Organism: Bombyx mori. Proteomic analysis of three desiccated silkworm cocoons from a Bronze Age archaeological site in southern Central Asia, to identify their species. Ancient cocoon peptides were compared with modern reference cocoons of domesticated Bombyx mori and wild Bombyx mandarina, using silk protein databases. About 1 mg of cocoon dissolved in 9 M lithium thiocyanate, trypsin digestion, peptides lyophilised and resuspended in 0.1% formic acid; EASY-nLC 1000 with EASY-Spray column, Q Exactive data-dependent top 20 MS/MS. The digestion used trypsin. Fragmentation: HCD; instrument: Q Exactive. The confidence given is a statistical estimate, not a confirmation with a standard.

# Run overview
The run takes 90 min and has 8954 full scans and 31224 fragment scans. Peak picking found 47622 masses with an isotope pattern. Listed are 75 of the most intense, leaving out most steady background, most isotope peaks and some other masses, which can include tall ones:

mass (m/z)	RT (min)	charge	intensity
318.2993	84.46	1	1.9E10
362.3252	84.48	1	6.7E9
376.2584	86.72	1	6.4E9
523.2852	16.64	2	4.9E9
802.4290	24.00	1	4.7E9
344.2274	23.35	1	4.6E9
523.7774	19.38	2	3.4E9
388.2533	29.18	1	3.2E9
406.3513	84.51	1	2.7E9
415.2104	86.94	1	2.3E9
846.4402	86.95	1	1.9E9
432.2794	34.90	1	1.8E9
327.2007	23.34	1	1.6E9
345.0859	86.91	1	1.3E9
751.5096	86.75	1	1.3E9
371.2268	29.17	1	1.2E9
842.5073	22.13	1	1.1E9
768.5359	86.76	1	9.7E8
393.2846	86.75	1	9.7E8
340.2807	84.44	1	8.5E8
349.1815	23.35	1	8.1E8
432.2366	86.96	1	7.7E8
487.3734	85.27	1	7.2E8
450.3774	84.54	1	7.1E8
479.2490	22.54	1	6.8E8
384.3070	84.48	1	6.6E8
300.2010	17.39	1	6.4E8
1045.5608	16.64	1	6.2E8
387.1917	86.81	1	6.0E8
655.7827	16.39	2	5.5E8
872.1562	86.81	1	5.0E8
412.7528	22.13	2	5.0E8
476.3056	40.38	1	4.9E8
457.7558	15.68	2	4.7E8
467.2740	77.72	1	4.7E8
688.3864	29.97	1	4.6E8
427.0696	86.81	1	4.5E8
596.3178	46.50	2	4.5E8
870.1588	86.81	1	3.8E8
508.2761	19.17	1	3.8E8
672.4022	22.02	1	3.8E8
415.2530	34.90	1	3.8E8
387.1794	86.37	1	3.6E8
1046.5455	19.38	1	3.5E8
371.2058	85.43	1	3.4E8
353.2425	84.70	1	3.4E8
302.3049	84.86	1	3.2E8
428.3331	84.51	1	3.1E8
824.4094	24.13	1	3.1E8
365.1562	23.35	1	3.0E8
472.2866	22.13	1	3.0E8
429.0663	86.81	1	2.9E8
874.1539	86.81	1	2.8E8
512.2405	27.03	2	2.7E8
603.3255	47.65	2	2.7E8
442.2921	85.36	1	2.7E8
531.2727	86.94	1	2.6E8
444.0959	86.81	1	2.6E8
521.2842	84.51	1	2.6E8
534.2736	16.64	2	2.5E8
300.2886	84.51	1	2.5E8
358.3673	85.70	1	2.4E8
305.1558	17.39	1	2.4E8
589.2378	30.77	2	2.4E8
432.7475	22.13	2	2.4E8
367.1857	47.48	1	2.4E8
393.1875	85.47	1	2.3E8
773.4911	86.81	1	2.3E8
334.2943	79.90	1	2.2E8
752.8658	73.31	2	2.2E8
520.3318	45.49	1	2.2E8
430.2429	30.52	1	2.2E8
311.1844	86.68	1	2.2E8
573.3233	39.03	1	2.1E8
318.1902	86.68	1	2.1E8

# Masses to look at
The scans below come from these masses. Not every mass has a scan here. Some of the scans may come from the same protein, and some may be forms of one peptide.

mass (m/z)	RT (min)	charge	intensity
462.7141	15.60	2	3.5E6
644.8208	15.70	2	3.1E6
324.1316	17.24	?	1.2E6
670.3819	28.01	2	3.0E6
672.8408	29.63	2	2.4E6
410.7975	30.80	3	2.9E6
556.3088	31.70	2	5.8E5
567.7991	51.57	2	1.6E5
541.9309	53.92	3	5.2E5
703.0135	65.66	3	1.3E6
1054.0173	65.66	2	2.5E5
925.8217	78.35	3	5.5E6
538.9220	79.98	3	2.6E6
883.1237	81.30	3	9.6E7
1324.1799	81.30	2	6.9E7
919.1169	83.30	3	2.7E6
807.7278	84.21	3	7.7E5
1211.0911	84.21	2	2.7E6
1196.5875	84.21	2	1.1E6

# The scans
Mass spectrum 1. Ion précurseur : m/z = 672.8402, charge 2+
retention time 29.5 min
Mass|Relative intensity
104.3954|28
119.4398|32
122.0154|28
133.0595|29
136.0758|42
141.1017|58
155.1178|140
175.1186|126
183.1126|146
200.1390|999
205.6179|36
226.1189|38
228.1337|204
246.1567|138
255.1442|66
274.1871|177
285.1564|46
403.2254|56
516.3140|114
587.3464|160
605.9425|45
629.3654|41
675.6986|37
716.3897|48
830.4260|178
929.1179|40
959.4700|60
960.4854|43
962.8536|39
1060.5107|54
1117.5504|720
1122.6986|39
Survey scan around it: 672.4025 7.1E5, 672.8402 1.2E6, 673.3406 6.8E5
Possible identities:
1. NIGTENEALEVR, probability 99%
Protein: LCP18 (692371, O96052)
Identified fragments:
y1+: 175.1186
a2+: 200.1390
b2+: 228.1337
y2+: 274.1871
b3+: 285.1564
y3+: 403.2254
y4+: 516.3140
y5+: 587.3464
y6+: 716.3897
y7+: 830.4260
y8+: 959.4700
y9+: 1060.5107
y10+: 1117.5504

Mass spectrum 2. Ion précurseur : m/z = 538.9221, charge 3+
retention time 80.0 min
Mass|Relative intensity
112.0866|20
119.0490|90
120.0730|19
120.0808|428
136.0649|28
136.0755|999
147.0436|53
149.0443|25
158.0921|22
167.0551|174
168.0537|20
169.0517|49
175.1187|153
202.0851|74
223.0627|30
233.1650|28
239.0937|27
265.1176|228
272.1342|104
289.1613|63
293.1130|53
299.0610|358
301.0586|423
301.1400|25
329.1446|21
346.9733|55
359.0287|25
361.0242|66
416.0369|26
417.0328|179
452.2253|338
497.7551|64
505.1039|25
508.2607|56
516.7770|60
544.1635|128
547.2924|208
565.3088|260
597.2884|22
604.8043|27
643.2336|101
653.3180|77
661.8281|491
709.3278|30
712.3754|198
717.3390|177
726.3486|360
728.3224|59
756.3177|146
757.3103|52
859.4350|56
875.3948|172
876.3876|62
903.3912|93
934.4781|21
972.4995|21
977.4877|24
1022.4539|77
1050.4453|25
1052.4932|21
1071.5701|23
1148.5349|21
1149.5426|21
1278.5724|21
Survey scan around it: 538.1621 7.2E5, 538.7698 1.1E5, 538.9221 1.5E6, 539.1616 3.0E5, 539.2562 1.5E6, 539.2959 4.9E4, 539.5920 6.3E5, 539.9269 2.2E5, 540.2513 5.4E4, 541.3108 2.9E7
Possible identities:
1. YENDVLFFIYNR with a sodium ion in place of a proton (+21.982 Da); the site is not settled, probability 90%
Protein: Low molecular mass lipoprotein PBMHP-12 (P09335) (or a close relative)
Identified fragments:
immonium R-NH3: 112.0866
immonium F: 120.0808
immonium Y: 136.0755
y1-NH3+: 158.0921
y1+: 175.1187
a2+: 265.1176
y2-NH3+: 272.1342
y2+: 289.1613
b2+: 293.1130
y3+: 452.2253
b4+: 544.1635
y4+: 565.3088
y9++: 604.8043
b5+: 643.2336
y10-NH3++: 653.3180
y10++: 661.8281
y5+: 712.3754
y11-H2O++: 717.3390
y11++: 726.3486
a6+: 728.3224
b6+: 756.3177
a7+: 875.3948
b7+: 903.3912
a8+: 1022.4539
b8+: 1050.4453

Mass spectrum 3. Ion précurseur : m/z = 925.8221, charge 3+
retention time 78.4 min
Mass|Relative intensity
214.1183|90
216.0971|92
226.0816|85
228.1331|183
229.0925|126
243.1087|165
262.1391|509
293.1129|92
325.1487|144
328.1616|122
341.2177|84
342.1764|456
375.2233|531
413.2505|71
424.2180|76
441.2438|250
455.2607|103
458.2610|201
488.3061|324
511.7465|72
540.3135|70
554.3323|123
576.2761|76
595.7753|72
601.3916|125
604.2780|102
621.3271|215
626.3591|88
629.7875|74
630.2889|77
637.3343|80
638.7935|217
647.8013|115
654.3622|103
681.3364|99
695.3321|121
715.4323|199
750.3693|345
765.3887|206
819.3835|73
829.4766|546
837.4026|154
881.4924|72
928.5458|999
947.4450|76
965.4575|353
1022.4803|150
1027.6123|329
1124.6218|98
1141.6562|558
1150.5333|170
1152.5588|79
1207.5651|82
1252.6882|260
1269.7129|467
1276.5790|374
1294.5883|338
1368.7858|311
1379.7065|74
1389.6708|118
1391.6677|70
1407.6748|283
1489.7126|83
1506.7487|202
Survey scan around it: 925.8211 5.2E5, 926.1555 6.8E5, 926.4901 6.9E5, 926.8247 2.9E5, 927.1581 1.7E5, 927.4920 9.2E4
Possible identities:
1. KSLEYESQGQGSIVQNVVNNLIIDK, probability 99%
Protein: Low molecular mass lipoprotein PBMHP-12 (P09335)
Identified fragments:
int NV: 214.1183
int SQ: 216.0971
int VQ: 228.1331
int NN: 229.0925
int QN: 243.1087
y2+: 262.1391
int EY: 293.1129
int VNN: 328.1616
int IVQ: 341.2177
int VQN: 342.1764
y3+: 375.2233
int VQNV: 441.2438
int IVQN: 455.2607
b4+: 458.2610
y4+: 488.3061
b9++: 511.7465
b11-NH3++: 595.7753
y5+: 601.3916
b11++: 604.2780
b5+: 621.3271
y11-H2O++: 626.3591
b12-H2O++: 638.7935
b12++: 647.8013
b13-H2O++: 695.3321
y6+: 715.4323
b6+: 750.3693
b7-H2O+: 819.3835
y7+: 829.4766
b7+: 837.4026
y8+: 928.5458
b8-H2O+: 947.4450
b8+: 965.4575
b9+: 1022.4803
y9+: 1027.6123
y10-NH3+: 1124.6218
y10+: 1141.6562
b10+: 1150.5333
b11+: 1207.5651
y11-NH3+: 1252.6882
y11+: 1269.7129
b12-H2O+: 1276.5790
b12+: 1294.5883
y12+: 1368.7858
b13-H2O+: 1389.6708
b13+: 1407.6748
b14-NH3+: 1489.7126
b14+: 1506.7487

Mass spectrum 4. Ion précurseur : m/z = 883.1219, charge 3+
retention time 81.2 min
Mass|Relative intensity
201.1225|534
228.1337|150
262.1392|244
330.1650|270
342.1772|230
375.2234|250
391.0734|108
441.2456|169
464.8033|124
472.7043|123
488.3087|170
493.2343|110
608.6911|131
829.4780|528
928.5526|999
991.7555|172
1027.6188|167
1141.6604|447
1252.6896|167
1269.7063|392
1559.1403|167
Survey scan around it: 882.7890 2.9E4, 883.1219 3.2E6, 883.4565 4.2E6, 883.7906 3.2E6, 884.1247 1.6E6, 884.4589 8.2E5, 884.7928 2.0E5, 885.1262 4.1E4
Compared with scan 3, this peptide measures about 128.10 Da lighter. Recurring here: that scan's y2+, y3+, y4+, y7+, y8+, y9+, y10+ and y11+. Moved by the same mass: scan 3's b4+ to 330.1650 (b3+ here), b5+ to 493.2343 (b4+ here).
Possible identities:
1. SLEYESQGQGSIVQNVVNNLIIDK, probability 90%
Protein: Low molecular mass lipoprotein PBMHP-12 (P09335)
Identified fragments:
b2+: 201.1225
int VQ: 228.1337
y2+: 262.1392
b3+: 330.1650
int VQN: 342.1772
y3+: 375.2234
int VQNV: 441.2456
y4+: 488.3087
b4+: 493.2343
y7+: 829.4780
y8+: 928.5526
y9+: 1027.6188
y10+: 1141.6604
y11-NH3+: 1252.6896
y11+: 1269.7063

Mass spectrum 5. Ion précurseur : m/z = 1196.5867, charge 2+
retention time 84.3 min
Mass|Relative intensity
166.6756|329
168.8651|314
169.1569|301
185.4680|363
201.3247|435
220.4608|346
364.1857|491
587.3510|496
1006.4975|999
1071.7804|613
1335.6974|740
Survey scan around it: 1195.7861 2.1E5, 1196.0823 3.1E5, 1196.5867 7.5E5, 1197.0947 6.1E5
Possible identities:
1. AVGHDGEVAGLPDIYSWFITPF selected as M+1, probability 60%
Protein: Low molecular mass lipoprotein PBMHP-12 (P09335), if the peptide is right
Identified fragments:
y3+: 364.1857
b11+: 1006.4975

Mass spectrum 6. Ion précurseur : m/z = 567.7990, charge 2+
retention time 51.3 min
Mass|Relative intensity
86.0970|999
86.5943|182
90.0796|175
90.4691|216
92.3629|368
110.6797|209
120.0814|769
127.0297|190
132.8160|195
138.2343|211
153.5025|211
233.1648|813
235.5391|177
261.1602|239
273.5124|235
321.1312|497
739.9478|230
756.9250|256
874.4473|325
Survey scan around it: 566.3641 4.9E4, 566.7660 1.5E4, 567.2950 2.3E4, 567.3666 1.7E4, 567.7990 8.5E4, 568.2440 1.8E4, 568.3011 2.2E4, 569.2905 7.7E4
Possible identities: none found

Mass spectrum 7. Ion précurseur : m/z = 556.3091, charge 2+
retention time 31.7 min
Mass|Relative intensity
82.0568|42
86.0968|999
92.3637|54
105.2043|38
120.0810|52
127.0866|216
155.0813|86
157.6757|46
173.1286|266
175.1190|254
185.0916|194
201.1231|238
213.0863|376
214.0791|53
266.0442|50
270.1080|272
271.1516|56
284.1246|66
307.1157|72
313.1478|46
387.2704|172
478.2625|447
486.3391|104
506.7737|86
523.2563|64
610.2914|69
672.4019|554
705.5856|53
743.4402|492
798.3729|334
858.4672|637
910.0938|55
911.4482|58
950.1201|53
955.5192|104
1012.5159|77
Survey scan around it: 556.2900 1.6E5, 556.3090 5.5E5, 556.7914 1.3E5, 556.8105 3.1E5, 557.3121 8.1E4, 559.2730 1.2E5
Possible identities:
1. VGPDADAVVIR, probability 99%
Protein: LCP18 (692371, O96052)
Identified fragments:
immonium L/I: 86.0968
int GP-CO: 127.0866
int GP: 155.0813
y1+: 175.1190
int PD-CO: 185.0916
int PD: 213.0863
int GPD: 270.1080
int PDA: 284.1246
y3+: 387.2704
y9++: 478.2625
y4+: 486.3391
y10++: 506.7737
y6+: 672.4019
y7+: 743.4402
y8+: 858.4672
y9+: 955.5192

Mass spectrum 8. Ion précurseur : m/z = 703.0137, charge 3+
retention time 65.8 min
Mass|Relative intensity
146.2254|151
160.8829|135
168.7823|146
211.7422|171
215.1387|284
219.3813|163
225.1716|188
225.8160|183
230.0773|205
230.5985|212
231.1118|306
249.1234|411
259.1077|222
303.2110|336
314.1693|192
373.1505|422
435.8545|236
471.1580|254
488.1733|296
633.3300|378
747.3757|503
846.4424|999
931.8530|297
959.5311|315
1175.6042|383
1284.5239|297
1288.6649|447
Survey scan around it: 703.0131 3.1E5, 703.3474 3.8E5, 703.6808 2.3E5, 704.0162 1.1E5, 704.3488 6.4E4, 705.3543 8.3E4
Possible identities:
1. EFNDALELDTIVNASGDRK, probability 90%
Protein: a variant or close relative of Low molecular mass lipoprotein PBMHP-12 (P09335)
Identified fragments:
int TI: 215.1387
int ND: 230.0773
a2+: 249.1234
b2-H2O+: 259.1077
y2+: 303.2110
int ALE: 314.1693
b3-H2O+: 373.1505
b4-H2O+: 488.1733
y6+: 633.3300
y7+: 747.3757
y8+: 846.4424
y9+: 959.5311
y11+: 1175.6042
y12+: 1288.6649

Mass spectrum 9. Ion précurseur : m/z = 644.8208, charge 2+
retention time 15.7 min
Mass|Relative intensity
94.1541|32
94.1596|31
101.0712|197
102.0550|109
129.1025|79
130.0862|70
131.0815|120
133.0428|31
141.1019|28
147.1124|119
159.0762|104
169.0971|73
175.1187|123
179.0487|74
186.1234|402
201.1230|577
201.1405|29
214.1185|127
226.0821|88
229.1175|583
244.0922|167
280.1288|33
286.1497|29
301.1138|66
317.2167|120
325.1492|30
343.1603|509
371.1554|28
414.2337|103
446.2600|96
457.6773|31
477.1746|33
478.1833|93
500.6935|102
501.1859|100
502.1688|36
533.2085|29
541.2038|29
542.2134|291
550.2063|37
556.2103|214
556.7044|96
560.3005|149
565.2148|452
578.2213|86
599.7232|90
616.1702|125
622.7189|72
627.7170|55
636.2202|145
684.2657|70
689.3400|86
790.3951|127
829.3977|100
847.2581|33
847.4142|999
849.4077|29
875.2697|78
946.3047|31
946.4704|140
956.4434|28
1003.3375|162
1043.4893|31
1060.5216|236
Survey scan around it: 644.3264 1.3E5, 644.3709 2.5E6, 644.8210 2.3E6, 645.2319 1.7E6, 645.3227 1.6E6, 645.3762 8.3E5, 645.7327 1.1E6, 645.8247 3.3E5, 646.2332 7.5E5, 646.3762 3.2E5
Possible identities:
1. VENVGTENEGIK, probability 99%
Protein: Putative cuticle protein (BmorCPR41, C0H6N3)
Identified fragments:
immonium E: 102.0550
y1-H2O+: 129.1025
y1-NH3+: 130.0862
int GT-CO: 131.0815
y1+: 147.1124
int GT: 159.0762
int NV-CO: 186.1234
a2+: 201.1230
int NV: 214.1185
int EN-H2O: 226.0821
b2+: 229.1175
int EN: 244.0922
int NEG: 301.1138
y3+: 317.2167
b3-H2O+: 325.1492
b3+: 343.1603
y4+: 446.2600
y5+: 560.3005
y6+: 689.3400
y7+: 790.3951
y8-H2O+: 829.3977
y8+: 847.4142
y9+: 946.4704
y10-NH3+: 1043.4893
y10+: 1060.5216

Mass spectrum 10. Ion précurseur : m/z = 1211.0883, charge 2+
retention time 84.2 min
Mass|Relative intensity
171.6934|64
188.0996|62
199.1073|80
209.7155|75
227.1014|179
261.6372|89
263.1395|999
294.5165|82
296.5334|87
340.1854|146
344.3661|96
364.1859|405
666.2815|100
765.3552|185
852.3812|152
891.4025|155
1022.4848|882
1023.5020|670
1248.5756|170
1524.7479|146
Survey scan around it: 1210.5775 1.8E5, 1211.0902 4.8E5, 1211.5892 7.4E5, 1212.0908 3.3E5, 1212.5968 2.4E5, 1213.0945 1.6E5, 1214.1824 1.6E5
Possible identities:
1. AVGHDGEVSGLPEIYSWFITPF, probability 90%
Protein: a variant or close relative of Low molecular mass lipoprotein PBMHP-12 (P09335)
Identified fragments:
int TP: 199.1073
int PE: 227.1014
y2+: 263.1395
int LPE: 340.1854
y3+: 364.1859
b7+: 666.2815
b8+: 765.3552
b9+: 852.3812
b10-H2O+: 891.4025
b11+: 1022.4848
b13+: 1248.5756
b15+: 1524.7479

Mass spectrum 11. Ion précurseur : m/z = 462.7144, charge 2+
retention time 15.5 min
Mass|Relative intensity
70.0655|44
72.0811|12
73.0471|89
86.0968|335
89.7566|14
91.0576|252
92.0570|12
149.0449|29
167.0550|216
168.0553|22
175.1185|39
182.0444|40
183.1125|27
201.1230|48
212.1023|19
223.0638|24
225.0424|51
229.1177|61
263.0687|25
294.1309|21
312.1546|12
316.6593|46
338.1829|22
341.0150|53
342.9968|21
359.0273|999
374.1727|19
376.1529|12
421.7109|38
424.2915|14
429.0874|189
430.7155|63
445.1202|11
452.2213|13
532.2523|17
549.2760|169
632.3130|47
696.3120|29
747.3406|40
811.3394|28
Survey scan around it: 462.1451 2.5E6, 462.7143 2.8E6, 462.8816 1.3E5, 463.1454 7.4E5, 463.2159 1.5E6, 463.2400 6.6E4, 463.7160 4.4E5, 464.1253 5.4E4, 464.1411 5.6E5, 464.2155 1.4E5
Possible identities:
1. LDM(+15.99)NM(+15.99)LR, probability 35%
Protein: gamma-glutamylcyclotransferase (A0A8R2HRS9), if the peptide is right
Identified fragments:
immonium L/I: 86.0968
y1+: 175.1185
a2+: 201.1230
b2+: 229.1177
b3-CH4SO+: 312.1546
b3+: 376.1529
parent-CH4SO++: 430.7155
y4-NH3+: 532.2523
y4+: 549.2760
y5-CH4SO+: 632.3130
y5+: 696.3120
y6-CH4SO+: 747.3406
y6+: 811.3394

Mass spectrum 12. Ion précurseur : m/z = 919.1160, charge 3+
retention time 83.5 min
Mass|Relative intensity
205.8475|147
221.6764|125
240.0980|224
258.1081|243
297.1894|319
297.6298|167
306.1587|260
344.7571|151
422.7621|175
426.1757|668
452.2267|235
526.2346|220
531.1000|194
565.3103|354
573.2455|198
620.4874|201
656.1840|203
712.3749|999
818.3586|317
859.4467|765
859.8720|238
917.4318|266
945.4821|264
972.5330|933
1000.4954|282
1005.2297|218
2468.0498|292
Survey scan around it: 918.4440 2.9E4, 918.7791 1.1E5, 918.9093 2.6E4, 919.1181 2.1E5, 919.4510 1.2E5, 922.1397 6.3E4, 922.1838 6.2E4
Possible identities:
1. EQWFFQPAKYENDVLFFIYNR selected as M+1, probability 70%
2. EQWFFQPAKYEN(+0.98)DVLFFIYNR, probability 20%
Protein: Low molecular mass lipoprotein PBMHP-12 (P09335)
Identified fragments (top candidate):
b2-H2O+: 240.0980
b2+: 258.1081
b3-H2O+: 426.1757
y3+: 452.2267
y4+: 565.3103
b4-H2O+: 573.2455
y5+: 712.3749
y6+: 859.4467
y7+: 972.5330
y16-NH3++: 1000.4954

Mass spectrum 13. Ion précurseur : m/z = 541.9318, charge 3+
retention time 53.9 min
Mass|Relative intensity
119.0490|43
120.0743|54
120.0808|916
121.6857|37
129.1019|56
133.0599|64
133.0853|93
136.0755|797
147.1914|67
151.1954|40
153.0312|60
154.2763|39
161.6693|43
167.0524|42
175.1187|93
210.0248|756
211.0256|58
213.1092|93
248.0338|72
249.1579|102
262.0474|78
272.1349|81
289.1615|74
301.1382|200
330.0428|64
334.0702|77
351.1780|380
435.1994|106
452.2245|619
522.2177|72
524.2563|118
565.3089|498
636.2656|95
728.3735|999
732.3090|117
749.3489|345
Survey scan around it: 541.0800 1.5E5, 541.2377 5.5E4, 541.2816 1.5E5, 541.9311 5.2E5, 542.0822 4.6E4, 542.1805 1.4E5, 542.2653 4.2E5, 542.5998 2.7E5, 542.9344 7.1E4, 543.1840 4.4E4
Possible identities:
1. YDKDNLFYIYNR, probability 99%
Protein: 30K protein 2 (101735447, E5EVW2)
Identified fragments:
immonium F: 120.0808
immonium Y: 136.0755
y1+: 175.1187
y2-NH3+: 272.1349
y2+: 289.1615
y3-NH3+: 435.1994
y3+: 452.2245
b4+: 522.2177
y4+: 565.3089
b5+: 636.2656
y5+: 728.3735
b6+: 749.3489

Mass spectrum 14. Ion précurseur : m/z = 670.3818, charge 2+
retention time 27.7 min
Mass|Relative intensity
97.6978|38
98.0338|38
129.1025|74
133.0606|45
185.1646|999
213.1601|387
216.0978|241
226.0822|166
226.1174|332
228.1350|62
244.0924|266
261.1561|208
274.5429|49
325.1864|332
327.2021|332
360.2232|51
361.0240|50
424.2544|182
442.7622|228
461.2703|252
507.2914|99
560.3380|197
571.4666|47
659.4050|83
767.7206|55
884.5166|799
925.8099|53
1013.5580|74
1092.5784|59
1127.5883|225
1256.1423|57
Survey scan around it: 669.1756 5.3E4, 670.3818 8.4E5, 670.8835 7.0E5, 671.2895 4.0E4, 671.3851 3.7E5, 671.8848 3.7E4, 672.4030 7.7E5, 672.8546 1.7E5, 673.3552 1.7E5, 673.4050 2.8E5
Possible identities:
1. VINEPQVVTVNK, probability 99%
Protein: Putative cuticle protein (BmorCPG4, C0H6D1)
Identified fragments:
y1-H2O+: 129.1025
a2+: 185.1646
b2+: 213.1601
int NE-CO: 216.0978
int NE-H2O: 226.0822
int PQ: 226.1174
int IN: 228.1350
int NE: 244.0924
y2+: 261.1561
int PQV: 325.1864
b3+: 327.2021
y3+: 360.2232
int PQVV: 424.2544
y8++: 442.7622
y4+: 461.2703
y5+: 560.3380
y6+: 659.4050
y8+: 884.5166
y9+: 1013.5580

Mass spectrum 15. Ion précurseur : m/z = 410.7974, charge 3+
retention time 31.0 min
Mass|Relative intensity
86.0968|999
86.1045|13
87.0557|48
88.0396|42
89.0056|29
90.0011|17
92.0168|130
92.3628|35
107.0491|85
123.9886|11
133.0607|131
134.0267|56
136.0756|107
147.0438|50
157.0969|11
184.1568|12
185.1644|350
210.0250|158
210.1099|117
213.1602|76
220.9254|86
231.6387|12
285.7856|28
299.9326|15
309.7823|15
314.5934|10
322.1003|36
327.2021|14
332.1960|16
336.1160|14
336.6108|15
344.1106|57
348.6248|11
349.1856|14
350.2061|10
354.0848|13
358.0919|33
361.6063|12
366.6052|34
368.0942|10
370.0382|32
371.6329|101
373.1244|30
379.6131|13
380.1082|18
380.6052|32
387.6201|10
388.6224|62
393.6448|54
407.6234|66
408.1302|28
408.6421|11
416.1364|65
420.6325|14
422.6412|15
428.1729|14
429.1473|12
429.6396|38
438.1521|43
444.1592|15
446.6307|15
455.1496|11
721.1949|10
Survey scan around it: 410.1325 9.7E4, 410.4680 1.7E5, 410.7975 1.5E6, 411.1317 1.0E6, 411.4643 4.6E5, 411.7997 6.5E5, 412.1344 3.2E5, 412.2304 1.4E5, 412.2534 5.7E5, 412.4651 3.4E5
Possible identities: none found

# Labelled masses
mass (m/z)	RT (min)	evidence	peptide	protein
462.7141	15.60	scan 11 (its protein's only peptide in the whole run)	LDM(+15.99)NM(+15.99)LR (only a guess)	gamma-glutamylcyclotransferase (A0A8R2HRS9), if the peptide is right (rests on one peptide)
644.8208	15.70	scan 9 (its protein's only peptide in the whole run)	VENVGTENEGIK	BmorCPR41 (rests on one peptide)
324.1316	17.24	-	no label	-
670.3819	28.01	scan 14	VINEPQVVTVNK	BmorCPG4
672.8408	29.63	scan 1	NIGTENEALEVR	LCP18 (O96052)
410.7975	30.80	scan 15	no label	-
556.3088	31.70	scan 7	VGPDADAVVIR	LCP18 (O96052)
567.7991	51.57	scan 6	no label	-
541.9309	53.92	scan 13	YDKDNLFYIYNR	30K protein 2 (E5EVW2)
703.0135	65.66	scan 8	EFNDALELDTIVNASGDRK	a variant or close relative of Low molecular mass lipoprotein PBMHP-12 (P09335)
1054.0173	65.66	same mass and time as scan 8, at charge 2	EFNDALELDTIVNASGDRK	a variant or close relative of Low molecular mass lipoprotein PBMHP-12 (P09335)
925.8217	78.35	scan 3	KSLEYESQGQGSIVQNVVNNLIIDK	Low molecular mass lipoprotein PBMHP-12 (P09335)
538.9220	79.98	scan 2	YENDVLFFIYNR and a sodium ion in place of a proton (+21.982 Da), position not fixed by the fragments	Low molecular mass lipoprotein PBMHP-12 (P09335) (or a close relative)
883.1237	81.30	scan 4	SLEYESQGQGSIVQNVVNNLIIDK	Low molecular mass lipoprotein PBMHP-12 (P09335)
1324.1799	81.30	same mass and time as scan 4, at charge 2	SLEYESQGQGSIVQNVVNNLIIDK	Low molecular mass lipoprotein PBMHP-12 (P09335)
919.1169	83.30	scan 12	EQWFFQPAKYENDVLFFIYNR selected as M+1 (uncertain)	Low molecular mass lipoprotein PBMHP-12 (P09335)
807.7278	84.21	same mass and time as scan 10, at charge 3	AVGHDGEVSGLPEIYSWFITPF	a variant or close relative of Low molecular mass lipoprotein PBMHP-12 (P09335)
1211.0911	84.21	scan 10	AVGHDGEVSGLPEIYSWFITPF	a variant or close relative of Low molecular mass lipoprotein PBMHP-12 (P09335)
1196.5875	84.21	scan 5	AVGHDGEVAGLPDIYSWFITPF selected as M+1 (uncertain)	Low molecular mass lipoprotein PBMHP-12 (P09335), if the peptide is right

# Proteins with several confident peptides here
- Scans 1 and 7: 2 peptides of LCP18 (692371, O96052). These scans cover residues 19-29 and 60-71 of its 105 residues.
- Scans 2, 3, 4, 8, 10 and 12: 6 peptides of Low molecular mass lipoprotein PBMHP-12 (P09335) or of its close relatives. Scan 5 may belong here too.